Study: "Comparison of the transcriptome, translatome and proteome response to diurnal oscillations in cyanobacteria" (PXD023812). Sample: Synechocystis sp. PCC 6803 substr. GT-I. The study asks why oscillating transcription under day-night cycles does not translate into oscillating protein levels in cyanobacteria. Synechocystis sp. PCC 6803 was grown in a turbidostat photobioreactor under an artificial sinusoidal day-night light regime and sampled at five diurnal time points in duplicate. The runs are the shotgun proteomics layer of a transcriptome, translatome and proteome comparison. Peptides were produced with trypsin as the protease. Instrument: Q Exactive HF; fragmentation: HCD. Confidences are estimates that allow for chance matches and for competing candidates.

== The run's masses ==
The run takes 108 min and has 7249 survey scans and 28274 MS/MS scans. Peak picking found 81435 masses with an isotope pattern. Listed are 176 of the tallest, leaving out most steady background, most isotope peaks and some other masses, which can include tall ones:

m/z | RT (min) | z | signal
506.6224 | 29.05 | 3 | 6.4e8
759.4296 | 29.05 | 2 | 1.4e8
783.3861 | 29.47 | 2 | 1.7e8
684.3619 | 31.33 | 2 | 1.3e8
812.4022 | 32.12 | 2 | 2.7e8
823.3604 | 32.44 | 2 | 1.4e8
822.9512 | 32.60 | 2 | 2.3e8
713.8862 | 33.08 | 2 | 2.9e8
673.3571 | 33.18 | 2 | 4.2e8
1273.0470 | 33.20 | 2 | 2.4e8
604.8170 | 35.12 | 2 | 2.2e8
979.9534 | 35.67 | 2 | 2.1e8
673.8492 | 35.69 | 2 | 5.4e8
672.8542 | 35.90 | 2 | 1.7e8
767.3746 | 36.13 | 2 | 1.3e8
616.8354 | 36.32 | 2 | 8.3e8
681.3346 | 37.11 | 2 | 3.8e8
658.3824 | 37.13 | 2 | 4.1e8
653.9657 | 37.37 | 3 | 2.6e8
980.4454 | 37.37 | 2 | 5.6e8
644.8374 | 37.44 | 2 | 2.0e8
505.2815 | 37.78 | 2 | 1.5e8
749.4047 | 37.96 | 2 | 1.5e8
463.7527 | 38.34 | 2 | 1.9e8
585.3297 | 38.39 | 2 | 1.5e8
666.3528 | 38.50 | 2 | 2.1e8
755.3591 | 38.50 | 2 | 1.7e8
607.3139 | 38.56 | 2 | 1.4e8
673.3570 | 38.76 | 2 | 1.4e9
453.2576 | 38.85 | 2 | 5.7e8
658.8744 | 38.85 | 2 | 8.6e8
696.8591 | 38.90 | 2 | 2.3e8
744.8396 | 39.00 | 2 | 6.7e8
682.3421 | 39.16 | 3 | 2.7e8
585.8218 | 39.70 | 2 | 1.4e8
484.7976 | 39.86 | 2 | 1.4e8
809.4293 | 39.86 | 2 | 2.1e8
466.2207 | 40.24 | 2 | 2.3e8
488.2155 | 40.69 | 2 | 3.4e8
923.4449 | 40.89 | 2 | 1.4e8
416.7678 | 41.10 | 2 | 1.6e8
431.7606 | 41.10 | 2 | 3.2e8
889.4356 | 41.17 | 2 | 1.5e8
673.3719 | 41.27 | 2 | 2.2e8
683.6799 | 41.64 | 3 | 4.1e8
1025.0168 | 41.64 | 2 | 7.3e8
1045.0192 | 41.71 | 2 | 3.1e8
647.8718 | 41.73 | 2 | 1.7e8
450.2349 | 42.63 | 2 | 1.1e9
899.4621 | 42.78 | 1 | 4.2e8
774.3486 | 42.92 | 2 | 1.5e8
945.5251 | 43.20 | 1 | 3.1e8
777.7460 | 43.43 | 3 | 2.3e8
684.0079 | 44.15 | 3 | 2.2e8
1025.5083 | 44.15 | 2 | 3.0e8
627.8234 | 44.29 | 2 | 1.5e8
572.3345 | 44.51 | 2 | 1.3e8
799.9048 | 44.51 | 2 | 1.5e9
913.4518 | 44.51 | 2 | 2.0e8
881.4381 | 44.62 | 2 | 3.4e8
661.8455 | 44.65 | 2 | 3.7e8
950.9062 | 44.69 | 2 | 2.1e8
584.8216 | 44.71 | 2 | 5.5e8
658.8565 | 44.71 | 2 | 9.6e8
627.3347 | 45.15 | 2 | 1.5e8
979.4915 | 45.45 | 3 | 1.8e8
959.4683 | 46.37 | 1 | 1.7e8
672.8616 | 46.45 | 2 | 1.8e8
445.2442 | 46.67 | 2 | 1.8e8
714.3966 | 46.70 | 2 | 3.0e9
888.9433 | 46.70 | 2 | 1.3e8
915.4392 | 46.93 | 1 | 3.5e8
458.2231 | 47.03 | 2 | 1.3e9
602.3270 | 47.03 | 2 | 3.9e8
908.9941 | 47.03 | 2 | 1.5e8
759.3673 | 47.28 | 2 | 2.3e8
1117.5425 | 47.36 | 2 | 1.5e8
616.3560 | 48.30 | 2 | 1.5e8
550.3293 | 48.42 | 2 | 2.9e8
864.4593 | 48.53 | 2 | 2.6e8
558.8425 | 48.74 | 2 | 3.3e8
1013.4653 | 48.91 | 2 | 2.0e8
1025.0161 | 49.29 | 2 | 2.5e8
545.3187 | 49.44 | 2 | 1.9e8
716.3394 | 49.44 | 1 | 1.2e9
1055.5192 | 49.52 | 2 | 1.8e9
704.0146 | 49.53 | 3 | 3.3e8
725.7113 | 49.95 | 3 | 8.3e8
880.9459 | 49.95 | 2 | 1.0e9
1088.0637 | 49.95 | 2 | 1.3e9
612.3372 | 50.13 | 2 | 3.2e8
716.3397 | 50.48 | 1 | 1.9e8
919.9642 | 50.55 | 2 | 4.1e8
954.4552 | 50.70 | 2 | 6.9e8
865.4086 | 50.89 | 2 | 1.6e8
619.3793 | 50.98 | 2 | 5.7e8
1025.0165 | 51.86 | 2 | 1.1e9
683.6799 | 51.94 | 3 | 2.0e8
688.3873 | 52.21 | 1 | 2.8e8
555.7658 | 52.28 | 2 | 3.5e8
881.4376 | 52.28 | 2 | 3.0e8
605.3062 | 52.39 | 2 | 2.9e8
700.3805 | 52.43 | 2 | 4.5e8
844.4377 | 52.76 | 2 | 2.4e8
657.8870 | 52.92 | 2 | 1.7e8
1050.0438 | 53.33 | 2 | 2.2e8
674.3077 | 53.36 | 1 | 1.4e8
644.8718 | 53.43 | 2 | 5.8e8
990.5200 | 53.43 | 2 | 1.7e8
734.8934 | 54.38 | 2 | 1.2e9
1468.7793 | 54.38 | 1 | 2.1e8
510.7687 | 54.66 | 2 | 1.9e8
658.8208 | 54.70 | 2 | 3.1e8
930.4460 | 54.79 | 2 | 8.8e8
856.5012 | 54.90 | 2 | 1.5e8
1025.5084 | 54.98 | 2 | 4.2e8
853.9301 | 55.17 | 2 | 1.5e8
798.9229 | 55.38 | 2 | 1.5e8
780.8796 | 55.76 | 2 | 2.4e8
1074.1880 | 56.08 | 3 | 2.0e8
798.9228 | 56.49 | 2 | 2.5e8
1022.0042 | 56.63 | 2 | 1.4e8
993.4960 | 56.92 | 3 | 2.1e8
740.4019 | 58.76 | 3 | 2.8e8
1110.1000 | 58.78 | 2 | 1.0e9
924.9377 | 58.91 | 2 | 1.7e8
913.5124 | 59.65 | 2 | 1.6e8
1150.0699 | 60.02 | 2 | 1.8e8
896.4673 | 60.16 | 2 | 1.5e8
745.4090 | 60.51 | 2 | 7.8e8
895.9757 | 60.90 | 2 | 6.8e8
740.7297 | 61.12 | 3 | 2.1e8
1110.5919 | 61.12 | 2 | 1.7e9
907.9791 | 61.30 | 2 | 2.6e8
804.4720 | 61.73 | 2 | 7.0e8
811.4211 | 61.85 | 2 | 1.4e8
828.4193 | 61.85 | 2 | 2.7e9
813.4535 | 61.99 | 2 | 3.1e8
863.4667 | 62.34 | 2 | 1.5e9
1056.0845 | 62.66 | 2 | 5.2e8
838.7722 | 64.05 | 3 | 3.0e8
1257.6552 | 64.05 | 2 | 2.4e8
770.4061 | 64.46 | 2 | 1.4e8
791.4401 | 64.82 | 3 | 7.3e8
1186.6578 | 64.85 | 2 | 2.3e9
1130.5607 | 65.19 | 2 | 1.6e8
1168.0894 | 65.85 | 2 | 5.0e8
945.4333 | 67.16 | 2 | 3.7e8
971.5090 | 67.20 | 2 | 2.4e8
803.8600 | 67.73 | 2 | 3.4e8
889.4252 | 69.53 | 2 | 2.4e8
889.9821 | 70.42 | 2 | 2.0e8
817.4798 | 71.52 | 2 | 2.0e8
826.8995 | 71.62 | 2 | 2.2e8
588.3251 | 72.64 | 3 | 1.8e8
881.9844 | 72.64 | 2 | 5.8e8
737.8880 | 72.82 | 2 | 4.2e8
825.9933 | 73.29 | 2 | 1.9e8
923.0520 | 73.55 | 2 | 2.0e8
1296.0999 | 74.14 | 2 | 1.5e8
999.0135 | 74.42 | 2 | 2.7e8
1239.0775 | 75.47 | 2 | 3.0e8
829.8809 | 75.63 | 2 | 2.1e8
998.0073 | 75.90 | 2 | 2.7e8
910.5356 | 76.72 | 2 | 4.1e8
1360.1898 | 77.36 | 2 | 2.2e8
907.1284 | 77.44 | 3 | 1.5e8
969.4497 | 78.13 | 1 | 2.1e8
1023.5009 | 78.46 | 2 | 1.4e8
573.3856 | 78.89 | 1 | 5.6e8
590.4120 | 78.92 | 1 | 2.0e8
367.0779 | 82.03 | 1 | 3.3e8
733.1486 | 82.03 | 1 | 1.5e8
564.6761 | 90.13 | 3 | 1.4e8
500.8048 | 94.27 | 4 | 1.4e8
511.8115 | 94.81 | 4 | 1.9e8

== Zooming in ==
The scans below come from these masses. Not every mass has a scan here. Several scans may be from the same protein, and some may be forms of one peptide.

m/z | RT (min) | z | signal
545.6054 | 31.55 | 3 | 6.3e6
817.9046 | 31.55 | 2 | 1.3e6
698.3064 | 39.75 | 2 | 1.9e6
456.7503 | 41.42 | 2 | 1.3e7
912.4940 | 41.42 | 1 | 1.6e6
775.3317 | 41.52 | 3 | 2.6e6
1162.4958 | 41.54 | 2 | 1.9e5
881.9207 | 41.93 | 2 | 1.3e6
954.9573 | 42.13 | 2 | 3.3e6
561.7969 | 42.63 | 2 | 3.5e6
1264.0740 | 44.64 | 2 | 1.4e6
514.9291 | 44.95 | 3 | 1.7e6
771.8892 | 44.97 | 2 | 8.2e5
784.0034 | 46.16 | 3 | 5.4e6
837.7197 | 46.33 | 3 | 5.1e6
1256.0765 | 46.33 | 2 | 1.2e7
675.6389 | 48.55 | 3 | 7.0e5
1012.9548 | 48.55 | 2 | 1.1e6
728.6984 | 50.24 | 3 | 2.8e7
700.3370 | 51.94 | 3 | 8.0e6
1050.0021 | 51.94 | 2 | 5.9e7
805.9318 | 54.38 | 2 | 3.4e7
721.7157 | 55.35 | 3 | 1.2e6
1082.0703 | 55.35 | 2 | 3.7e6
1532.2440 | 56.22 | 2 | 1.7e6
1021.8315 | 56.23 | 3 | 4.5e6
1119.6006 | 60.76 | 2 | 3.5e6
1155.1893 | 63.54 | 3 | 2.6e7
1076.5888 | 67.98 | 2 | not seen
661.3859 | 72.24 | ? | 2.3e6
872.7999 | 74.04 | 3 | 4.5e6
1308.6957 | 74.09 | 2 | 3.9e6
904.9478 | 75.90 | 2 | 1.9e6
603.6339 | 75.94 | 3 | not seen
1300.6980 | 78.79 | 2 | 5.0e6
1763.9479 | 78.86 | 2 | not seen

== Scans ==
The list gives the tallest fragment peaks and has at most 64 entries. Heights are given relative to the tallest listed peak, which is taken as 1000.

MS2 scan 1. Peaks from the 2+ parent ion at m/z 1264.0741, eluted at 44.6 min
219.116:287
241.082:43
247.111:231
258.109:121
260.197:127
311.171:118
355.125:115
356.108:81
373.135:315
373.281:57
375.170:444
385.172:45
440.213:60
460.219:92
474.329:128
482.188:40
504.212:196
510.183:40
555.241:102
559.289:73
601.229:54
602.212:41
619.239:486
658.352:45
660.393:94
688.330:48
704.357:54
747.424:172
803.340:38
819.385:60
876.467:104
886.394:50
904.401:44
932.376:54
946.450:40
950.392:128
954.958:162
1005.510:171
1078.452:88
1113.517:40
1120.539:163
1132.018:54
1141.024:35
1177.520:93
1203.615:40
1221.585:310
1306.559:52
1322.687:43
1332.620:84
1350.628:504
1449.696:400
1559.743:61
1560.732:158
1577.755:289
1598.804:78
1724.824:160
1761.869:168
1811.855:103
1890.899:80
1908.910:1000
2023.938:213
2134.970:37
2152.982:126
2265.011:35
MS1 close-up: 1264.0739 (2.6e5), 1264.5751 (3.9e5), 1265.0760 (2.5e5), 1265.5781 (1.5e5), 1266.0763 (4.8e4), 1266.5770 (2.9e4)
Rank 1: M[Oxidation]VQEDPSFQVETDEESGETIIK
Match confidence: secure
Assignments: y2+ 260.197, y3+ 373.281, y4+ 474.329, y6+ 660.393, y7+ 747.424, y8+ 876.467, y9+ 1005.510, y10+ 1120.539, y11+ 1221.585, y12+ 1350.628, y13+ 1449.696, y14+ 1577.755, y15+ 1724.824, y16+ 1811.855, y17+ 1908.910, y17++ 954.958, y18+ 2023.938, y19+ 2152.982, y20++ 1141.024, b2+ 247.111, b3+ 375.170, b4+ 504.212, b5+ 619.239, b8+ 950.392, b9+ 1078.452, b10+ 1177.520, b11+ 1306.559, y12-H2O+ 1332.620, y14-H2O+ 1559.743, y14-NH3+ 1560.732, y17-H2O+ 1890.899, y17-NH3++ 946.450, y19-H2O+ 2134.970, y20-H2O++ 1132.018, b3-CH4SO+ 311.171, b4-CH4SO+ 440.213, b5-CH4SO+ 555.241, b5-H2O+ 601.229, b5-NH3+ 602.212, b8-CH4SO+ 886.394, b8-H2O+ 932.376, b10-CH4SO+ 1113.517, a2+ 219.116, internal QE 258.109, internal QED-H2O 355.125, internal QED 373.135, internal PSFQ 460.219, internal PSFQV 559.289, internal PSFQVE 688.330

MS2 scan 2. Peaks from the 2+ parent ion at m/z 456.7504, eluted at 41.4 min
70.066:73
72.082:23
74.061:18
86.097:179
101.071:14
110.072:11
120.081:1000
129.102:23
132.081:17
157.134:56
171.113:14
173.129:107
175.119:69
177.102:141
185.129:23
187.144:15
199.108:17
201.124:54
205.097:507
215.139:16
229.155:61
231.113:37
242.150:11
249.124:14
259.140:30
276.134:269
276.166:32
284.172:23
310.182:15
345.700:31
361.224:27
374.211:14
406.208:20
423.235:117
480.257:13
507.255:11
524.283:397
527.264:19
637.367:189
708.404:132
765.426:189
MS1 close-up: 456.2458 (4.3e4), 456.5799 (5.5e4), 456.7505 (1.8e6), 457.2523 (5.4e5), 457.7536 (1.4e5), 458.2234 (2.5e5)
Rank 1: FGALTFTR
Match confidence: secure
Assignments: y1+ 175.119, y2+ 276.166, y3+ 423.235, y4+ 524.283, y5+ 637.367, y6+ 708.404, y7+ 765.426, b2+ 205.097, b3+ 276.134, y2-NH3+ 259.140, y3-NH3+ 406.208, y4-NH3+ 507.255, y5-H2O++ 310.182, y6-H2O++ 345.700, y7-H2O++ 374.211, a2+ 177.102, internal AL-CO 157.134, internal AL 185.129, internal LT-CO 187.144, internal LT 215.139, internal TF-H2O 231.113, internal GAL 242.150, internal TF 249.124, imm T 74.061, imm L/I 86.097, imm F 120.081

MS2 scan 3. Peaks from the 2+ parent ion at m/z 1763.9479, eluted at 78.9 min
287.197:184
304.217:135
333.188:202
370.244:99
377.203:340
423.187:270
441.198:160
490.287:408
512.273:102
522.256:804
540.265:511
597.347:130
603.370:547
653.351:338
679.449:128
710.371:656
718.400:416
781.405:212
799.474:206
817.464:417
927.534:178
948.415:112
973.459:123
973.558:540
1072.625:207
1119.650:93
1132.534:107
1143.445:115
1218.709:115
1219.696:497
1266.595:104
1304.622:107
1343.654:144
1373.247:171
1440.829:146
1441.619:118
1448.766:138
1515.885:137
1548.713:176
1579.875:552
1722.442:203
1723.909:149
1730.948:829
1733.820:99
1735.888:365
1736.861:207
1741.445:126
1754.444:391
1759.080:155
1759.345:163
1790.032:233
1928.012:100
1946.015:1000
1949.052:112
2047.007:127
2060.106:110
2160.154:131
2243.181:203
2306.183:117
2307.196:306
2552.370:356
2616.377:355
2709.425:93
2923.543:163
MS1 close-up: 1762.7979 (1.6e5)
Rank 1: Q[Deamidated]VETVLGAKPLVMTLPIGTENDFVGVVDILTEK
Match confidence: uncertain
Runners-up: QVETVLGAKPLVMTLPIGTENDFVGVVDILTEK at M+1 (uncertain)
Either deamidation, or the instrument picked a heavier isotope.
Assignments (top candidate): y3+ 377.203, y4+ 490.287, y5+ 603.370, y6+ 718.400, y7+ 817.464, y9+ 973.558, y10+ 1072.625, y11+ 1219.696, y13+ 1448.766, y16+ 1735.888, y18+ 1946.015, y20+ 2160.154, y18-H2O+ 1928.012, b4-H2O+ 441.198, b5-H2O+ 540.265, b6-H2O+ 653.351, b7-H2O+ 710.371, b8-H2O+ 781.405, b11-H2O+ 1119.650, b12-H2O+ 1218.709, internal LGAK 370.244

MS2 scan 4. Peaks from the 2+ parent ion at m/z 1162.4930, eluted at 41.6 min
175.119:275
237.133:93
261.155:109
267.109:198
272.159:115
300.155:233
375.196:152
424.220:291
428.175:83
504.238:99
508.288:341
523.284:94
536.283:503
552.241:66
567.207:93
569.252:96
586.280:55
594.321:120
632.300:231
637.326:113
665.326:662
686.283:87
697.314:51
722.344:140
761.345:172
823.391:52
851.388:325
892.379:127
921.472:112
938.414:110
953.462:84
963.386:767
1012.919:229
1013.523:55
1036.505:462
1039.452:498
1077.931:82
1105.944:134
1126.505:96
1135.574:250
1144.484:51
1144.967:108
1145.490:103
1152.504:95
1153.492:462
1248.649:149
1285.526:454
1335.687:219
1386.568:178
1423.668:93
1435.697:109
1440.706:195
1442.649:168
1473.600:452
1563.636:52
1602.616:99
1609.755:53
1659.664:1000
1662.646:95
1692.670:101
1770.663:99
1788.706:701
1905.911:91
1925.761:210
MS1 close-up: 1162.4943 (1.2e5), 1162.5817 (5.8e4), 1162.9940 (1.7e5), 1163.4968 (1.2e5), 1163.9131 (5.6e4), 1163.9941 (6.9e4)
Rank 1: LGEVHEGESTMDFMEQEAER
Match confidence: secure
Assignments: y1+ 175.119, y3+ 375.196, y4+ 504.238, y5+ 632.300, y6+ 761.345, y7+ 892.379, y11+ 1386.568, y12+ 1473.600, y13+ 1602.616, y14+ 1659.664, y15+ 1788.706, y16+ 1925.761, y16++ 963.386, y17++ 1012.919, y19++ 1105.944, b3+ 300.155, b5+ 536.283, b6+ 665.326, b7+ 722.344, b8+ 851.388, b9+ 938.414, b10+ 1039.452, b12+ 1285.526, b14+ 1563.636, b15+ 1692.670, y15-H2O+ 1770.663, b11-H2O+ 1152.504, a3+ 272.159, a5+ 508.288, a6+ 637.326, a8+ 823.391, prec-H2O++ 1153.492, internal VH 237.133, internal HE 267.109

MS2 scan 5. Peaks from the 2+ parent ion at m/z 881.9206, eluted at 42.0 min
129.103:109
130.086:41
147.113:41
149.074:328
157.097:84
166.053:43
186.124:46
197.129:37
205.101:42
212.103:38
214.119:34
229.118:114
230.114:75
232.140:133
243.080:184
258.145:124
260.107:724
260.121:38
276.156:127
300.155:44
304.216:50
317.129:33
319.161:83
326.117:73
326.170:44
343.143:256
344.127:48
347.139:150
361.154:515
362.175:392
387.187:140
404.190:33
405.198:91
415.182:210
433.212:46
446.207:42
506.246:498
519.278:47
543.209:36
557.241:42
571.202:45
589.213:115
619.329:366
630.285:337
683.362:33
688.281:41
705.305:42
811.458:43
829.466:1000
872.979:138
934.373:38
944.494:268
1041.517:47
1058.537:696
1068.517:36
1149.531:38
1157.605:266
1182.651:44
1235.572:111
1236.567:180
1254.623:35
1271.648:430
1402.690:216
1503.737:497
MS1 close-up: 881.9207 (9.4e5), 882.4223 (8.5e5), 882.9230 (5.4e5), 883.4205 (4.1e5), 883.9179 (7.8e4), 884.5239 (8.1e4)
Rank 1: MQTMNVNDPILTEEK
Match confidence: secure
Assignments: y1+ 147.113, y2+ 276.156, y3+ 405.198, y4+ 506.246, y5+ 619.329, y7+ 829.466, y8+ 944.494, y9+ 1058.537, y10+ 1157.605, y11+ 1271.648, y12+ 1402.690, y13+ 1503.737, b2+ 260.107, b3+ 361.154, b6+ 705.305, b8+ 934.373, y1-H2O+ 129.103, y1-NH3+ 130.086, y2-H2O+ 258.145, y3-H2O+ 387.187, y7-H2O+ 811.458, y9-NH3+ 1041.517, y11-NH3+ 1254.623, b2-NH3+ 243.080, b3-H2O+ 343.143, b3-NH3+ 344.127, b5-NH3+ 589.213, b6-NH3+ 688.281, internal NV-CO 186.124, internal QT-H2O 212.103, internal NV 214.119, internal QT 230.114, internal DPI 326.170, internal TMN 347.139, internal TMNV 446.207, internal PILTEE 683.362

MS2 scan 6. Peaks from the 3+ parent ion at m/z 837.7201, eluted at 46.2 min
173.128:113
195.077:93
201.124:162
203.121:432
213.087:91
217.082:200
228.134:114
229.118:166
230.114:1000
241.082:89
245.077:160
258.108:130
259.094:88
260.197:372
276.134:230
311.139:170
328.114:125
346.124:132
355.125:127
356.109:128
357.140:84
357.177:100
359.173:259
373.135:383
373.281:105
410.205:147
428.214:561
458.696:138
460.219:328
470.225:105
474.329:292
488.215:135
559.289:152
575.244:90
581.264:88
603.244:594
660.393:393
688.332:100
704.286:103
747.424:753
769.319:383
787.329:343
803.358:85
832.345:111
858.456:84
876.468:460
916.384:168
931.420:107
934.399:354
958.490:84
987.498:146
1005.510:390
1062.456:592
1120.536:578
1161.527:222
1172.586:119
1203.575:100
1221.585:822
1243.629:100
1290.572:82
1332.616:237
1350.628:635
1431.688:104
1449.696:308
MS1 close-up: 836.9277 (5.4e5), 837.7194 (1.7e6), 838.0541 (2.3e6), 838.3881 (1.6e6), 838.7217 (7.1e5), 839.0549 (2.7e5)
Against scan 1, the neutral mass is about 16.00 Da lighter. Recurring here: scan 1's y6+, y7+, y8+, y9+, y10+, y11+, y12+ and y13+. Moved by the same mass: scan 1's b3+ to 359.173, b4+ to 488.215, b5+ to 603.244, b8+ to 934.399, b9+ to 1062.456.
Rank 1: MVQEDPSFQVETDEESGETIIK
Match confidence: secure
Assignments: y2+ 260.197, y3+ 373.281, y4+ 474.329, y6+ 660.393, y7+ 747.424, y8+ 876.468, y9+ 1005.510, y10+ 1120.536, y11+ 1221.585, y12+ 1350.628, y13+ 1449.696, b3+ 359.173, b4+ 488.215, b5+ 603.244, b7+ 787.329, b8+ 934.399, b9+ 1062.456, b10+ 1161.527, b11+ 1290.572, y8-H2O+ 858.456, y9-H2O+ 987.498, y11-H2O+ 1203.575, y12-H2O+ 1332.616, y13-H2O+ 1431.688, b7-H2O+ 769.319, b8-H2O+ 916.384, a2+ 203.121, internal VE-CO 201.124, internal DP 213.087, internal TD 217.082, internal VQ 228.134, internal VE 229.118, internal QE-CO 230.114, internal EE-H2O 241.082, internal ED 245.077, internal QE 258.108, internal EE 259.094, internal FQ 276.134, internal ETD-H2O 328.114, internal ETD 346.124, internal QED-H2O 355.125, internal VQE 357.177, internal QED 373.135, internal PSFQ 460.219, internal PSFQV 559.289, internal PSFQVE 688.332

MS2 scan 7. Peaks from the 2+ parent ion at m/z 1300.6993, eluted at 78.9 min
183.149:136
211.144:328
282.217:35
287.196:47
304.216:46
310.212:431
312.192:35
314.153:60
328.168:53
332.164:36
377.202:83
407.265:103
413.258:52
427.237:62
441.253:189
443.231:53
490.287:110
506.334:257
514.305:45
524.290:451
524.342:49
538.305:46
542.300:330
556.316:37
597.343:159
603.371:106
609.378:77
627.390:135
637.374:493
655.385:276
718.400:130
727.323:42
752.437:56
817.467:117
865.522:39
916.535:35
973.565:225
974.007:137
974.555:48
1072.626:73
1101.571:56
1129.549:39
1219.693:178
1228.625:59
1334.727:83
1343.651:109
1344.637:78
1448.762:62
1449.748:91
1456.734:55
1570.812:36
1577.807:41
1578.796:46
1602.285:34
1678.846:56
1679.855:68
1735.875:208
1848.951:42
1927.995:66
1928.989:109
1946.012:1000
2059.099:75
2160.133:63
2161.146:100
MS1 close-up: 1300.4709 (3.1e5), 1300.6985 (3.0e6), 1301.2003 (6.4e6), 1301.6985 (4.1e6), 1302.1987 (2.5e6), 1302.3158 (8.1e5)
Rank 1: PLVMTLPIGTENDFVGVVDILTEK
Match confidence: secure
Assignments: y3+ 377.202, y4+ 490.287, y5+ 603.371, y6+ 718.400, y7+ 817.467, y8+ 916.535, y9+ 973.565, y10+ 1072.626, y11+ 1219.693, y12+ 1334.727, y13+ 1448.762, y14+ 1577.807, y15+ 1678.846, y16+ 1735.875, y17+ 1848.951, y18+ 1946.012, y19+ 2059.099, y20+ 2160.133, b2+ 211.144, b3+ 310.212, b4+ 441.253, b5+ 542.300, b6+ 655.385, b7+ 752.437, b8+ 865.522, y18-H2O+ 1927.995, y18-NH3+ 1928.989, b5-H2O+ 524.290, b6-H2O+ 637.374, a2+ 183.149, a3+ 282.217, a4+ 413.258, a5+ 514.305, a6+ 627.390, internal TLP 312.192, internal VMT-H2O 314.153, internal VMT 332.164, internal MTLP 443.231, y15+ iso1 1679.855, y20+ iso1 2161.146

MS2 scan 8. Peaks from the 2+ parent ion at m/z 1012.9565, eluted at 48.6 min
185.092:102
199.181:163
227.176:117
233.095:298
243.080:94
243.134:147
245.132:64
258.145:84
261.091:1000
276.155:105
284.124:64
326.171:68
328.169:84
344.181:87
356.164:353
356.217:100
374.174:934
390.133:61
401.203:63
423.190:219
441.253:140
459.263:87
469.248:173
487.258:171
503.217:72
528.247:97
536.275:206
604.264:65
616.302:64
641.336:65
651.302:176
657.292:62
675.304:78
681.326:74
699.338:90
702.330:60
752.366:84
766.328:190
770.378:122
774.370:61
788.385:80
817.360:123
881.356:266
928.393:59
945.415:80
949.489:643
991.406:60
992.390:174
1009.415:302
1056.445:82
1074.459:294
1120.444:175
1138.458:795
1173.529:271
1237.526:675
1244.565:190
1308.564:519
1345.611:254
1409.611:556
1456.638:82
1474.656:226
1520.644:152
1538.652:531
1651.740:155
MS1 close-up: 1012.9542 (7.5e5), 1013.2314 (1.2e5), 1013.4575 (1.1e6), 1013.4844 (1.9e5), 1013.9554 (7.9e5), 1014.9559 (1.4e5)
Rank 1: EMLIETAVEQDDDLM[Oxidation]EK
Match confidence: secure
Assignments: y2+ 276.155, y3+ 423.190, y4+ 536.275, y5+ 651.302, y6+ 766.328, y7+ 881.356, y8+ 1009.415, y9+ 1138.458, y10+ 1237.526, y11+ 1308.564, y12+ 1409.611, y13+ 1538.652, y14+ 1651.740, b2+ 261.091, b3+ 374.174, b4+ 487.258, b5+ 616.302, b7+ 788.385, y2-H2O+ 258.145, y6-CH4SO+ 702.330, y8-CH4SO+ 945.415, y8-H2O+ 991.406, y8-NH3+ 992.390, y9-CH4SO+ 1074.459, y9-H2O+ 1120.444, y10-CH4SO+ 1173.529, y11-CH4SO+ 1244.565, y12-CH4SO+ 1345.611, y13-CH4SO+ 1474.656, y13-H2O+ 1520.644, y14-H2O++ 817.360, b2-H2O+ 243.080, b3-H2O+ 356.164, b4-H2O+ 469.248, b6-H2O+ 699.338, b7-H2O+ 770.378, a2+ 233.095, a4+ 459.263, internal LI-CO 199.181, internal LI 227.176, internal IE 243.134, internal ML 245.132, internal IET-H2O 326.171, internal IET 344.181, internal LIE 356.217, internal ETAV 401.203

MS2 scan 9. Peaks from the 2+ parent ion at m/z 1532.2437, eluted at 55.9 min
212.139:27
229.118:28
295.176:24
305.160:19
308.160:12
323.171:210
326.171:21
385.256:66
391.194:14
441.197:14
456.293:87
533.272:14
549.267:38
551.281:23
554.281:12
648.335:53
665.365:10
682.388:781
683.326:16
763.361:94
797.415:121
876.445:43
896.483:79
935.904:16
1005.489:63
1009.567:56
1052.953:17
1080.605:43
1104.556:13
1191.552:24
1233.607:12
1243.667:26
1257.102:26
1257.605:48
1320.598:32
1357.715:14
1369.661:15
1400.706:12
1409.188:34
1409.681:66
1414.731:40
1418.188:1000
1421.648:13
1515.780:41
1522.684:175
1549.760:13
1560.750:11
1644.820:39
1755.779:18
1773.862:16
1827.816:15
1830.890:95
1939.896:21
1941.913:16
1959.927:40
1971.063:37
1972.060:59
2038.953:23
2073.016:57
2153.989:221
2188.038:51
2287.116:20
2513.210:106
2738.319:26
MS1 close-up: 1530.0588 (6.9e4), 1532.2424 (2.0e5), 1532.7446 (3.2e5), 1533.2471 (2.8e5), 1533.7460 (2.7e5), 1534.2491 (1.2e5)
Rank 1: EVPPQPEVDLEGEETGNYAIVDPEAPLR
Match confidence: secure
Assignments: y3+ 385.256, y4+ 456.293, y6+ 682.388, y7+ 797.415, y8+ 896.483, y9+ 1009.567, y10+ 1080.605, y11+ 1243.667, y12+ 1357.715, y13+ 1414.731, y14+ 1515.780, y15+ 1644.820, y16+ 1773.862, y17+ 1830.890, y18+ 1959.927, y19+ 2073.016, y20+ 2188.038, y21+ 2287.116, y23+ 2513.210, y23++ 1257.102, y25+ 2738.319, y25++ 1369.661, y26++ 1418.188, b2+ 229.118, b3+ 326.171, b5+ 551.281, b6+ 648.335, b8+ 876.445, b10+ 1104.556, b11+ 1233.607, y6-NH3+ 665.365, y18-H2O+ 1941.913, y26-H2O++ 1409.188, y26-NH3++ 1409.681, b3-H2O+ 308.160, b5-H2O+ 533.272, internal PPQ 323.171, internal PEVD 441.197, internal PPQPE 549.267, internal PEVDL 554.281, internal PEVDLE 683.326, y23++ iso1 1257.605

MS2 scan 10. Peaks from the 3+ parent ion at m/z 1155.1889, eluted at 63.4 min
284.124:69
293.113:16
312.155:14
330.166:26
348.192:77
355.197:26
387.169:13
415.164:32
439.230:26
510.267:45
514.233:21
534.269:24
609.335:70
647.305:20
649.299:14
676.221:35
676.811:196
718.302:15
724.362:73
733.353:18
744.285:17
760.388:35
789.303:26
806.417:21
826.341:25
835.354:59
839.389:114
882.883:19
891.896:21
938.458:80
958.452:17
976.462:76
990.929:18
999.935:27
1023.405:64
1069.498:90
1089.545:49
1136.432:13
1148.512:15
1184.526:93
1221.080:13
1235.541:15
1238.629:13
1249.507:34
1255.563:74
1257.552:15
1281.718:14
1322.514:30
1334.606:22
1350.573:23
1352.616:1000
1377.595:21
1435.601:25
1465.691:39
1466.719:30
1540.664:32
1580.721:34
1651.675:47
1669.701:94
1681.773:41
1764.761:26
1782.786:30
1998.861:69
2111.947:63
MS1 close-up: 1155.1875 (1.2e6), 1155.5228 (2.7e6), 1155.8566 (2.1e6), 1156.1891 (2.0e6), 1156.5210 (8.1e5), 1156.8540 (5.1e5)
Rank 1: AYIWDDSGDPEKYEITDIPADMVDDVATYR
Match confidence: secure
Assignments: y3+ 439.230, y4+ 510.267, y5+ 609.335, y6+ 724.362, y7+ 839.389, y8+ 938.458, y9+ 1069.498, y10+ 1184.526, y11+ 1255.563, y12+ 1352.616, y12++ 676.811, y13+ 1465.691, y13++ 733.353, y14+ 1580.721, y15+ 1681.773, y21++ 1221.080, b3+ 348.192, b4+ 534.269, b5+ 649.299, b9+ 1023.405, b11+ 1249.507, b12+ 1377.595, b13+ 1540.664, b14+ 1669.701, b14++ 835.354, b15+ 1782.786, b15++ 891.896, b17+ 1998.861, b17++ 999.935, b18+ 2111.947, y12-H2O+ 1334.606, b14-H2O++ 826.341, b15-H2O+ 1764.761, b15-H2O++ 882.883, b17-H2O++ 990.929, internal PAD 284.124, internal YE 293.113, internal ITD-H2O 312.155, internal ITD 330.166, internal PEK 355.197, internal PADM 415.164, internal PADMV 514.233, internal PEKYE 647.305, internal PEKYEI 760.388

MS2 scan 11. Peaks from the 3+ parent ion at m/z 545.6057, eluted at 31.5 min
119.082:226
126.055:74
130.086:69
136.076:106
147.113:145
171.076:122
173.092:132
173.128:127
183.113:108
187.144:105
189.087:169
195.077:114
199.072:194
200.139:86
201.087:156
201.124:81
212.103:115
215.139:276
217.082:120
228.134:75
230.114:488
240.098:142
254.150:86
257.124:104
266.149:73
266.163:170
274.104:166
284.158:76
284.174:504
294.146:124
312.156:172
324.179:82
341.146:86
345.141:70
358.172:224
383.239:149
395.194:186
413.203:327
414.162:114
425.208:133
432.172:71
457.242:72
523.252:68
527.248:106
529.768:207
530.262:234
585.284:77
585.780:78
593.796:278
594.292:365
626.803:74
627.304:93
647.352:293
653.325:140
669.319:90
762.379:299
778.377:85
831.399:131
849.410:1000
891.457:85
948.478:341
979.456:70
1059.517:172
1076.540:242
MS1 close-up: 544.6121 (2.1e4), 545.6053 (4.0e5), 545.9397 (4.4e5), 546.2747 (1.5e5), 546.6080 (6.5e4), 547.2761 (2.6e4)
Rank 1: ESITQQVSDTYVHK
Match confidence: secure
Assignments: y1+ 147.113, y2+ 284.174, y3+ 383.239, y5+ 647.352, y5++ 324.179, y6+ 762.379, y7+ 849.410, y7++ 425.208, y8+ 948.478, y9+ 1076.540, y11++ 653.325, b2+ 217.082, y1-NH3+ 130.086, y2-H2O+ 266.163, y7-H2O+ 831.399, y9-NH3+ 1059.517, y9-H2O++ 529.768, y9-NH3++ 530.262, y10-H2O++ 593.796, y10-NH3++ 594.292, b2-H2O+ 199.072, b3-H2O+ 312.156, b4-H2O+ 413.203, b6-H2O+ 669.319, a2+ 189.087, internal SI-CO 173.128, internal SI-H2O 183.113, internal IT-CO 187.144, internal QV-CO 200.139, internal SI 201.124, internal TQ-H2O 212.103, internal IT 215.139, internal QV 228.134, internal TQ 230.114, internal QQ 257.124, internal TQQ 358.172, internal TQQV 457.242, imm Y 136.076

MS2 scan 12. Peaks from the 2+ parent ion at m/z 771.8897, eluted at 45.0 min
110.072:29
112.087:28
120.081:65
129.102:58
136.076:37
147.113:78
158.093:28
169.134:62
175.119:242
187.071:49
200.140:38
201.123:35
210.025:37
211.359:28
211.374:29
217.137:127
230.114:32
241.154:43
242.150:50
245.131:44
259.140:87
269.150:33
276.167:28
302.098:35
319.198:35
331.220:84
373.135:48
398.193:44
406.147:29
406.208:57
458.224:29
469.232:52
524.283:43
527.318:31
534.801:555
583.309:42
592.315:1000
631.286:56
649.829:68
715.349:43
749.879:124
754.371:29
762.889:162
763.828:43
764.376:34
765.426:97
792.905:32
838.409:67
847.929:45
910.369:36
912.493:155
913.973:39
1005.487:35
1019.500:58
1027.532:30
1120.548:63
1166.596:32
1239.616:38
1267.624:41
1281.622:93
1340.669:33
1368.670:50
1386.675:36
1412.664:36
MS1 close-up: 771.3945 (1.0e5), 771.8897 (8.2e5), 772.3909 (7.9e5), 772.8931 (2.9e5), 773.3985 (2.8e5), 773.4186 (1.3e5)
Relative to scan 2, this peptide measures about 630.28 Da heavier. Shared peaks include scan 2's y1+, y2+, y4+ and y7+.
Rank 1: IMDDRFGALTFTR
Match confidence: secure
Assignments: y1+ 175.119, y2+ 276.167, y4+ 524.283, y7+ 765.426, y8+ 912.493, y9++ 534.801, y10++ 592.315, y11++ 649.829, y12++ 715.349, b2+ 245.131, b5+ 631.286, b9+ 1019.500, b10+ 1120.548, b11+ 1267.624, b12+ 1368.670, y1-NH3+ 158.093, y2-NH3+ 259.140, y3-NH3+ 406.208, y10-NH3+ 1166.596, y10-H2O++ 583.309, y11-NH3+ 1281.622, y12-NH3+ 1412.664, a2+ 217.137, a11+ 1239.616, a12+ 1340.669, prec-H2O++ 762.889, internal GAL 242.150, imm R-NH3 112.087, imm F 120.081

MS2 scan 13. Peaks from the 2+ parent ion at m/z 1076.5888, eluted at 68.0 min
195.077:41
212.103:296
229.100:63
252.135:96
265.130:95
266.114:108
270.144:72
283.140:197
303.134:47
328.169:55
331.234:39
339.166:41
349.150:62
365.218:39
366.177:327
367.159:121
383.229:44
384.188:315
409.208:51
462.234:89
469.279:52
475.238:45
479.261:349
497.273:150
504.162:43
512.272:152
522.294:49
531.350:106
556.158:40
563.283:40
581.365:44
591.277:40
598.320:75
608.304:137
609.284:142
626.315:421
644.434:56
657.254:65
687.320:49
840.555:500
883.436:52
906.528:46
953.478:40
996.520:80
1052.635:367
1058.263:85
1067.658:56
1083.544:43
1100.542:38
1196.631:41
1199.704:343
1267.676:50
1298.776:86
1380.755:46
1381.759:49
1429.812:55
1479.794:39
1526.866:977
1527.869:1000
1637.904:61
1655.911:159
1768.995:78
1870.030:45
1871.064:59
Rank 1: NPATLEPMVFPDPVISIAIK
Match confidence: secure
Assignments: y3+ 331.234, y5+ 531.350, y6+ 644.434, y8+ 840.555, y10+ 1052.635, y11+ 1199.704, y12+ 1298.776, y13+ 1429.812, y14+ 1526.866, y15+ 1655.911, y16+ 1768.995, y17+ 1870.030, b2+ 212.103, b3+ 283.140, b4+ 384.188, b5+ 497.273, b6+ 626.315, b9+ 953.478, b10+ 1100.542, y15-H2O+ 1637.904, b2-NH3+ 195.077, b3-H2O+ 265.130, b3-NH3+ 266.114, b4-H2O+ 366.177, b4-NH3+ 367.159, b5-H2O+ 479.261, b6-H2O+ 608.304, b6-NH3+ 609.284, a5+ 469.279, a6+ 598.320, internal PM 229.100, internal PAT-H2O 252.135, internal PAT 270.144, internal PMV 328.169, internal PATL 383.229, internal PDPV 409.208, internal PMVF 475.238, internal PATLE 512.272, internal PDPVI 522.294, internal PVISIA 581.365, internal PMVFPD 687.320, y14+ iso1 1527.869

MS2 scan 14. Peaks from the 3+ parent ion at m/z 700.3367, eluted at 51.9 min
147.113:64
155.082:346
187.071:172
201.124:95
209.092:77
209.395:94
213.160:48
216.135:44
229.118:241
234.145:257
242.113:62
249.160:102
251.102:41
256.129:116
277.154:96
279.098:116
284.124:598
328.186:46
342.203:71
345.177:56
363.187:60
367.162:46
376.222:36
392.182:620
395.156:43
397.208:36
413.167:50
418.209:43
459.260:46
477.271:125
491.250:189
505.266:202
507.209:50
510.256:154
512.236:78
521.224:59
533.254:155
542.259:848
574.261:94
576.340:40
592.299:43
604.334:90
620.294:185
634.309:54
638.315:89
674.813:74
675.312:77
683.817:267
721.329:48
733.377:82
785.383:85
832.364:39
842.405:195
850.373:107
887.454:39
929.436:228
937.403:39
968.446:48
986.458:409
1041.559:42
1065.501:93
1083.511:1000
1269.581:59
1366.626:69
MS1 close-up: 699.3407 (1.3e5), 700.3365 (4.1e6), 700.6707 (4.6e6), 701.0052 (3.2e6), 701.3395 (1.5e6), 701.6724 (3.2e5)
Rank 1: IDYIVEPGEPGSGFQFESK
Match confidence: secure
Assignments: y1+ 147.113, y2+ 234.145, y3+ 363.187, y4+ 510.256, y5+ 638.315, y6+ 785.383, y7+ 842.405, y8+ 929.436, y9+ 986.458, y10+ 1083.511, y10++ 542.259, y12+ 1269.581, y13+ 1366.626, y13++ 683.817, b2+ 229.118, b3+ 392.182, b4+ 505.266, b5+ 604.334, b6+ 733.377, b8+ 887.454, y2-H2O+ 216.135, y3-H2O+ 345.177, y9-H2O+ 968.446, y10-H2O+ 1065.501, y10-H2O++ 533.254, y13-H2O++ 674.813, a2+ 201.124, a4+ 477.271, a5+ 576.340, internal PG 155.082, internal GE 187.071, internal IV 213.160, internal PGS 242.113, internal YI-CO 249.160, internal DY-CO 251.102, internal YI 277.154, internal DY 279.098, internal EPG 284.124, internal IVE 342.203, internal YIV 376.222, internal EPGE 413.167, internal DYIV 491.250, internal PGSGFQ 574.261, y13-H2O++ iso1 675.312

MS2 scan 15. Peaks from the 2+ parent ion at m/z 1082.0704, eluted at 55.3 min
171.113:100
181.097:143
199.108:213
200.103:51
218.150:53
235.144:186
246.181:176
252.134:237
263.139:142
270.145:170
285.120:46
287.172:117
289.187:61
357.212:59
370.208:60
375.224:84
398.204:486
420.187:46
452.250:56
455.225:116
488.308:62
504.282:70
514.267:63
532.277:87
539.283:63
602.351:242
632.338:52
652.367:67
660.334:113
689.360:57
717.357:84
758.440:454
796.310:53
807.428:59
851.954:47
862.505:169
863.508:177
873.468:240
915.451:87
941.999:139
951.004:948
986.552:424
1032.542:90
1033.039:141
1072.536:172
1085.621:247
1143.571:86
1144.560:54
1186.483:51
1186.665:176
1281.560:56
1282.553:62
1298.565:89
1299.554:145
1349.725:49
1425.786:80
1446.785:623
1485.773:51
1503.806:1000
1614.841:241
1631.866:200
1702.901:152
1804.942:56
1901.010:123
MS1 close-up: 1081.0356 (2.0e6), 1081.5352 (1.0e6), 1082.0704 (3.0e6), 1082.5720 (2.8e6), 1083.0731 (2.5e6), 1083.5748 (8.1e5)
Rank 1: VYPTAQGPYTVLDGVNLEVK
Match confidence: secure
Assignments: y2+ 246.181, y3+ 375.224, y4+ 488.308, y5+ 602.351, y7+ 758.440, y8+ 873.468, y9+ 986.552, y10+ 1085.621, y11+ 1186.665, y12+ 1349.725, y13+ 1446.785, y14+ 1503.806, y15+ 1631.866, y16+ 1702.901, y16++ 851.954, y18+ 1901.010, y18++ 951.004, y19++ 1032.542, b2+ 263.139, b5+ 532.277, b6+ 660.334, b7+ 717.357, y3-H2O+ 357.212, y15-NH3+ 1614.841, y15-H2O++ 807.428, y18-H2O++ 941.999, b5-H2O+ 514.267, a2+ 235.144, a5+ 504.282, a6+ 632.338, a7+ 689.360, internal PT-CO 171.113, internal PT-H2O 181.097, internal PT 199.108, internal AQ 200.103, internal PTA-H2O 252.134, internal PTA 270.145, internal PTAQ 398.204, internal PTAQG 455.225, y19++ iso1 1033.039
Likely interfering peptide: EALDDHDFQNIPILSYAAK, 2+, precursor 1080.53. Ions: y2+ 218.150, y3+ 289.187, y4+ 452.250, y5+ 539.283, y6+ 652.367, b7+ 796.310, y8+ 862.505, b11+ 1298.565

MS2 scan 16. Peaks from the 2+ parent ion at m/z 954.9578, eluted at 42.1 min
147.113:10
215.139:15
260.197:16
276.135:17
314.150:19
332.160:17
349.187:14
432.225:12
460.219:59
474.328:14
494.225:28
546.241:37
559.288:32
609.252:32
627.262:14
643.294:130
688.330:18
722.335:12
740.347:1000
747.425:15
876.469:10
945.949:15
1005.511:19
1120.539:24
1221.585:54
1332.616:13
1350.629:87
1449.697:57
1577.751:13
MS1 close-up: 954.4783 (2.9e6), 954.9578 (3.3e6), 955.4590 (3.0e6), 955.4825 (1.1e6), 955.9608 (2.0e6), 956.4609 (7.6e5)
Against scan 6, the neutral mass is about 602.24 Da lighter. The peaks in common include that scan's y4+, y7+, y8+, y9+, y10+, y11+, y12+ and y13+. Shifted by that mass: scan 6's b8+ to 332.160 (b3+ here), b9+ to 460.219 (b4+ here), b10+ to 559.288 (b5+ here), b11+ to 688.330 (b6+ here).
Rank 1: PSFQVETDEESGETIIK
Match confidence: secure
Assignments: y1+ 147.113, y2+ 260.197, y4+ 474.328, y7+ 747.425, y8+ 876.469, y9+ 1005.511, y10+ 1120.539, y11+ 1221.585, y12+ 1350.629, y13+ 1449.697, y14+ 1577.751, b3+ 332.160, b4+ 460.219, b5+ 559.288, b6+ 688.330, y12-H2O+ 1332.616, b3-H2O+ 314.150, a4+ 432.225, prec-H2O++ 945.949

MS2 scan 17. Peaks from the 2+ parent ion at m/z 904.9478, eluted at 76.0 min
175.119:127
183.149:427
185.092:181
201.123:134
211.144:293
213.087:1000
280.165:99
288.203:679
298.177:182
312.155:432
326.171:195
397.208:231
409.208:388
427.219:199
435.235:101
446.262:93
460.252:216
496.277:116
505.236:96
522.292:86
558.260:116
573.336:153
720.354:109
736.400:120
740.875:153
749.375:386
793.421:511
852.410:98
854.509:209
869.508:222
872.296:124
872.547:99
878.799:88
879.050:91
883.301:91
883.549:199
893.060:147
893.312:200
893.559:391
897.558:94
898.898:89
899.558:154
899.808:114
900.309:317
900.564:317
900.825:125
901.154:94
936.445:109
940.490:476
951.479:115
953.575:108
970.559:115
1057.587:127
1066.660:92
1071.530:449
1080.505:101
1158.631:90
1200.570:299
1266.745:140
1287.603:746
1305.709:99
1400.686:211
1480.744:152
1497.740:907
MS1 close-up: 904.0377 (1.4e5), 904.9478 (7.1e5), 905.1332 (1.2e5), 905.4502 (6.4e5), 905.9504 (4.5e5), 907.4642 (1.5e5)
Rank 1: [Delta:H(2)C(2)]-ADVPLSEMFGYIGDLR
Match confidence: probable
Assignments: y1+ 175.119, y2+ 288.203, y4+ 460.252, y5+ 573.336, y6+ 736.400, y7+ 793.421, y8+ 940.490, y9+ 1071.530, y10+ 1200.570, y11+ 1287.603, y12+ 1400.686, y13+ 1497.740, y13++ 749.375, b2+ 213.087, b3+ 312.155, b4+ 409.208, b5+ 522.292, b7-H2O+ 720.354, a2+ 185.092, internal PL-CO 183.149, internal LS 201.123, internal PL 211.144, internal PLS-H2O 280.165, internal PLS 298.177, internal PLSE 427.219, internal PLSEM 558.260

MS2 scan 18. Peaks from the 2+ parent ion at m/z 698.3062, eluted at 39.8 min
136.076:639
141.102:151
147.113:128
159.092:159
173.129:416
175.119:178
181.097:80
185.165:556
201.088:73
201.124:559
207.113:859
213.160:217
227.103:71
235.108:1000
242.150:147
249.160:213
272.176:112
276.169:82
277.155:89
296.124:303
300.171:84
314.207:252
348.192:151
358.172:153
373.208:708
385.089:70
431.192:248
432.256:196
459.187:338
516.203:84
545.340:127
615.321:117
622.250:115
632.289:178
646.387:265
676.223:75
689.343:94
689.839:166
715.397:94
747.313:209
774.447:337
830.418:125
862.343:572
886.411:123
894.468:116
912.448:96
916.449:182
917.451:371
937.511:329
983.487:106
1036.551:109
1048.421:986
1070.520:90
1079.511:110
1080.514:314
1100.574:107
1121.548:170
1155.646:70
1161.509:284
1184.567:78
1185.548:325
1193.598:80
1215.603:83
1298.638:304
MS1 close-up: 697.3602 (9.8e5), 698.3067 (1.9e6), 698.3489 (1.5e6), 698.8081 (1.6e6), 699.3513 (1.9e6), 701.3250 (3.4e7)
Rank 1: AYIWDDSGDPEK
Match confidence: secure
Assignments: y1+ 147.113, y3+ 373.208, y6+ 632.289, y7+ 747.313, y8+ 862.343, y9+ 1048.421, y10+ 1161.509, b2+ 235.108, b3+ 348.192, y9-NH3++ 516.203, a2+ 207.113, imm Y 136.076, imm W 159.092

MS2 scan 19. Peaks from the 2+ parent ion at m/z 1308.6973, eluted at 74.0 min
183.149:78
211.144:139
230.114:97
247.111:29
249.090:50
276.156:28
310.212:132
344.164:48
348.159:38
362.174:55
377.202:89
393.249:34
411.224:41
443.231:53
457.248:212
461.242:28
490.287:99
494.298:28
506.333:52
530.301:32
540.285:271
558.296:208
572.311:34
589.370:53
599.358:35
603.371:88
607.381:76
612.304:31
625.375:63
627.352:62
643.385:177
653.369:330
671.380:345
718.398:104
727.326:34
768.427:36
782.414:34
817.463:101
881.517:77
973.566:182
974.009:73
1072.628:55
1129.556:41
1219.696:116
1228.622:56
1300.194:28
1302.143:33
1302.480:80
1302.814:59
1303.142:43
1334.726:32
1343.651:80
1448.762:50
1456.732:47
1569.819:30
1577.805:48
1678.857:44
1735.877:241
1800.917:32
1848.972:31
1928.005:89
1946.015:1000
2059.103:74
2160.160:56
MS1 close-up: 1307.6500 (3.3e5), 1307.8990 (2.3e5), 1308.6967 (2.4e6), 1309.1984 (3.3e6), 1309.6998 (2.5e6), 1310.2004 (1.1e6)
Relative to scan 7, the neutral mass is about 16.00 Da heavier. Shared peaks include scan 7's y13+, y14+, y15+, y16+, y17+, y18+, y19+ and y20+. Shifted by that mass: scan 7's b4+ to 457.248, b5+ to 558.296, b6+ to 671.380, b7+ to 768.427, b8+ to 881.517.
Rank 1: PLVM[Oxidation]TLPIGTENDFVGVVDILTEK
Match confidence: secure
Assignments: y2+ 276.156, y3+ 377.202, y4+ 490.287, y5+ 603.371, y6+ 718.398, y7+ 817.463, y9+ 973.566, y10+ 1072.628, y11+ 1219.696, y12+ 1334.726, y13+ 1448.762, y14+ 1577.805, y15+ 1678.857, y16+ 1735.877, y17+ 1848.972, y18+ 1946.015, y19+ 2059.103, y20+ 2160.160, b2+ 211.144, b3+ 310.212, b4+ 457.248, b5+ 558.296, b6+ 671.380, b7+ 768.427, b8+ 881.517, y18-H2O+ 1928.005, b4-CH4SO+ 393.249, b5-CH4SO+ 494.298, b5-H2O+ 540.285, b6-CH4SO+ 607.381, b6-H2O+ 653.369, a2+ 183.149, a5+ 530.301, a6+ 643.385, prec-NH3++ 1300.194, internal VM[Oxidation] 247.111, internal M[Oxidation]T 249.090, internal M[Oxidation]TL-H2O 344.164, internal VM[Oxidation]T 348.159, internal M[Oxidation]TL 362.174, internal LVM[Oxidation]T 461.242

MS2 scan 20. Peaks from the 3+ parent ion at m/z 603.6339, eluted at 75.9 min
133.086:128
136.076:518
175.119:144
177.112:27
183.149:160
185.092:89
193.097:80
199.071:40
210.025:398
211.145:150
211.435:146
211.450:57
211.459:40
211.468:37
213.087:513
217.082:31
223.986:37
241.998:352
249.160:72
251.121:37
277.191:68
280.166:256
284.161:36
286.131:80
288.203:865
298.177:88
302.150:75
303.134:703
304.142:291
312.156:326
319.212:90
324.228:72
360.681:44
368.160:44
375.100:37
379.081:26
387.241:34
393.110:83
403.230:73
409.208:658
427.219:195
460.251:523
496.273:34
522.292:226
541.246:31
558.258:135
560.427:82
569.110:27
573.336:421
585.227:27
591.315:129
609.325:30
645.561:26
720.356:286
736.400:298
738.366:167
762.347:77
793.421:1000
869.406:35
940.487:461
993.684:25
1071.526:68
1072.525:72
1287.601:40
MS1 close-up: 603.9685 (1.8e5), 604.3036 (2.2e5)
Same neutral mass as scan 17, at another charge and at about the same time. The peaks in common include that scan's y2+, y4+, y5+, y6+, y7+, y8+, y9+ and y11+.
Rank 1: [Delta:H(2)C(2)]-ADVPLSEMFGYIGDLR
Match confidence: probable
Assignments: y1+ 175.119, y2+ 288.203, y3+ 403.230, y4+ 460.251, y5+ 573.336, y6+ 736.400, y7+ 793.421, y8+ 940.487, y9+ 1071.526, y11+ 1287.601, b2+ 213.087, b3+ 312.156, b4+ 409.208, b5+ 522.292, b6+ 609.325, b7+ 738.366, b8+ 869.406, b6-H2O+ 591.315, b7-H2O+ 720.356, a2+ 185.092, a3+ 284.161, internal PL-CO 183.149, internal SE-H2O 199.071, internal PL 211.145, internal SE 217.082, internal PLS-H2O 280.166, internal PLS 298.177, internal FGY 368.160, internal PLSE 427.219, internal PLSEM 558.258, imm Y 136.076, y9+ iso1 1072.525

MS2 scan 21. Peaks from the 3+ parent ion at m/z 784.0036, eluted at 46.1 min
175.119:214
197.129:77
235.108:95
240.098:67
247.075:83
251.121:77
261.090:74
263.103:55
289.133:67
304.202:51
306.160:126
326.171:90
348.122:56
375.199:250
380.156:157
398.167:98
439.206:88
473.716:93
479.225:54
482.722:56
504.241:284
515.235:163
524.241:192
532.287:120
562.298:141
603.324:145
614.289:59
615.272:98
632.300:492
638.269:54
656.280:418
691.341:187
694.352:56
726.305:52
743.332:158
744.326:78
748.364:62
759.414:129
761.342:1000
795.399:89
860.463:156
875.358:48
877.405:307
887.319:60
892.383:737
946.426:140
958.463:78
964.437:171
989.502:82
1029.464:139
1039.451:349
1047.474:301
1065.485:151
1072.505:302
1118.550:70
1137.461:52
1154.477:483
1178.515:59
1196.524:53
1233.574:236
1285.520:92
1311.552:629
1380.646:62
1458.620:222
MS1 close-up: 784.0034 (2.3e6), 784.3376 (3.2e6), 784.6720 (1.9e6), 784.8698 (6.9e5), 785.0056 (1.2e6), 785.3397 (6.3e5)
Compared with scan 4, the neutral mass is about 26.02 Da heavier. The peaks in common include that scan's y1+, y3+, y4+, y5+, y6+ and y7+. Moved by the same mass: scan 4's b3+ to 326.171, b5+ to 562.298, b6+ to 691.341, b7+ to 748.364, b8+ to 877.405.
Rank 1: [Delta:H(2)C(2)]-LGEVHEGESTMDFMEQEAER
Match confidence: favoured
Assignments: y1+ 175.119, y3+ 375.199, y4+ 504.241, y5+ 632.300, y6+ 761.342, y7+ 892.383, y8+ 1039.451, y9+ 1154.477, y10+ 1285.520, b2+ 197.129, b3+ 326.171, b5+ 562.298, b6+ 691.341, b7+ 748.364, b8+ 877.405, b8++ 439.206, b9+ 964.437, b9++ 482.722, b10+ 1065.485, b11+ 1196.524, b12+ 1311.552, b12++ 656.280, b13+ 1458.620, y5-H2O+ 614.289, y5-NH3+ 615.272, y6-H2O+ 743.332, y7-NH3+ 875.358, y9-NH3+ 1137.461, b9-H2O+ 946.426, b9-H2O++ 473.716, b10-H2O+ 1047.474, b10-H2O++ 524.241, b11-H2O+ 1178.515, internal DF-CO 235.108, internal MD 247.075, internal ME 261.090, internal DF 263.103, internal TMD 348.122

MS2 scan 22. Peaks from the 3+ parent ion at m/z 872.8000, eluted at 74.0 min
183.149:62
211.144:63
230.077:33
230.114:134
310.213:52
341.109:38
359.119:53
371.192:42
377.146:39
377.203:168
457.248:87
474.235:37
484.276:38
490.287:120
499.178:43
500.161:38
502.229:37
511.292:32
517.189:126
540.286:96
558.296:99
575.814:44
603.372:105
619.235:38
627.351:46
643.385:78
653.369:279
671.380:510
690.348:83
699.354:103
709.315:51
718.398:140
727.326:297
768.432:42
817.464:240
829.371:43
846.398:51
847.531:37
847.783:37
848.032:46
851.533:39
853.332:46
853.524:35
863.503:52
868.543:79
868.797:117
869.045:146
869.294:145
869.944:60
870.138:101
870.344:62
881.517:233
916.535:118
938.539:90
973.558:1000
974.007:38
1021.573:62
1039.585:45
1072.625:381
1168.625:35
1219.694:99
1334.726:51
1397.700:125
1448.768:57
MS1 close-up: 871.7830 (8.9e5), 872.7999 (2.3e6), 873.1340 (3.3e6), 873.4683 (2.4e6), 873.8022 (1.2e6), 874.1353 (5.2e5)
Same neutral mass as scan 19, at another charge and at about the same time. The peaks in common include scan 19's y5+, y6+, y7+, y9+, y10+, y11+, y12+ and y13+.
Rank 1: PLVM[Oxidation]TLPIGTENDFVGVVDILTEK
Match confidence: secure
Assignments: y3+ 377.203, y4+ 490.287, y5+ 603.372, y6+ 718.398, y7+ 817.464, y8+ 916.535, y9+ 973.558, y10+ 1072.625, y11+ 1219.694, y12+ 1334.726, y13+ 1448.768, b2+ 211.144, b3+ 310.213, b4+ 457.248, b5+ 558.296, b6+ 671.380, b7+ 768.432, b8+ 881.517, b9+ 938.539, b10+ 1039.585, b11+ 1168.625, b13+ 1397.700, b5-H2O+ 540.286, b6-H2O+ 653.369, b8-H2O+ 863.503, b10-H2O+ 1021.573, a2+ 183.149, a6+ 643.385, a8+ 853.524, internal ND 230.077, internal END-H2O 341.109, internal END 359.119, internal GVVD 371.192, internal NDF 377.146

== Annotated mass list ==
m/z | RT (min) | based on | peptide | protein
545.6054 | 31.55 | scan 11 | ESITQQVSDTYVHK | fusA
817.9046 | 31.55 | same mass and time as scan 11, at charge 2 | ESITQQVSDTYVHK | fusA
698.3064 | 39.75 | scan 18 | AYIWDDSGDPEK | fusA
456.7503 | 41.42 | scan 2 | FGALTFTR | fusA
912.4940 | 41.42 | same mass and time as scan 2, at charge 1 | FGALTFTR | fusA
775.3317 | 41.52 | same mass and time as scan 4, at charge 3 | LGEVHEGESTMDFMEQEAER | fusA
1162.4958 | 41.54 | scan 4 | LGEVHEGESTMDFMEQEAER | fusA
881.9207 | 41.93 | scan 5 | MQTMNVNDPILTEEK | nrtD
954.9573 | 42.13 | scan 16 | PSFQVETDEESGETIIK | fusA
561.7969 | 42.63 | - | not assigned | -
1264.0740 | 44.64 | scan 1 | M[Oxidation]VQEDPSFQVETDEESGETIIK | fusA
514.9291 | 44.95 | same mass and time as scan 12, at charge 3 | IMDDRFGALTFTR | fusA
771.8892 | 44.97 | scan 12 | IMDDRFGALTFTR | fusA
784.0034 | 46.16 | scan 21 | [Delta:H(2)C(2)]-LGEVHEGESTMDFMEQEAER (uncertain) | fusA, if the peptide is right
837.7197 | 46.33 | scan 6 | MVQEDPSFQVETDEESGETIIK | fusA
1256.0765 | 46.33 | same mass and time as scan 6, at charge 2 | MVQEDPSFQVETDEESGETIIK | fusA
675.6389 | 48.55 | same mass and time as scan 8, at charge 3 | EMLIETAVEQDDDLM[Oxidation]EK | fusA
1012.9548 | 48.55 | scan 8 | EMLIETAVEQDDDLM[Oxidation]EK | fusA
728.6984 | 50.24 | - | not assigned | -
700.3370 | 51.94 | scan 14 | IDYIVEPGEPGSGFQFESK | fusA
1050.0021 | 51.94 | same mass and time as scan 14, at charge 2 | IDYIVEPGEPGSGFQFESK | fusA
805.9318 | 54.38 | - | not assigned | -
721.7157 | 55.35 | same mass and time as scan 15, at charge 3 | VYPTAQGPYTVLDGVNLEVK | nrtD
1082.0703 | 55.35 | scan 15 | VYPTAQGPYTVLDGVNLEVK | nrtD
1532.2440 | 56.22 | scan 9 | EVPPQPEVDLEGEETGNYAIVDPEAPLR | fusA
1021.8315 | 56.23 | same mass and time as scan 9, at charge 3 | EVPPQPEVDLEGEETGNYAIVDPEAPLR | fusA
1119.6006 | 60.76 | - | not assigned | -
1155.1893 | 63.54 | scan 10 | AYIWDDSGDPEKYEITDIPADMVDDVATYR | fusA
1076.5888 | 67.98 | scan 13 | NPATLEPMVFPDPVISIAIK | fusA
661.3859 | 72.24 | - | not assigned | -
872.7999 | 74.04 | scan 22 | PLVM[Oxidation]TLPIGTENDFVGVVDILTEK | fusA
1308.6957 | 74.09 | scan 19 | PLVM[Oxidation]TLPIGTENDFVGVVDILTEK | fusA
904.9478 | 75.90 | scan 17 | [Delta:H(2)C(2)]-ADVPLSEMFGYIGDLR | fusA
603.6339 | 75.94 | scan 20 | [Delta:H(2)C(2)]-ADVPLSEMFGYIGDLR | fusA
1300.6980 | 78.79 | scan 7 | PLVMTLPIGTENDFVGVVDILTEK | fusA
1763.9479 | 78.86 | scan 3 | Q[Deamidated]VETVLGAKPLVMTLPIGTENDFVGVVDILTEK (uncertain) | fusA

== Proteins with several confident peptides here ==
- Scans 1, 2, 3, 4, 6, 7, 8, 9, 10, 11, 12, 13, 14, 16, 17, 18, 19, 20 and 22: 15 peptides of Elongation factor G 1 (fusA, P28371). These scans cover residues 38-57, 148-227, 282-309, 315-327, 392-411, 428-449, 482-495, 507-525 and 642-657 of its 695 residues. Scan 21 may belong here too.
- Scans 5 and 15: 2 peptides of Nitrate transport protein NrtD (nrtD, P73449). These scans cover residues 1-15 and 27-46 of its 332 residues.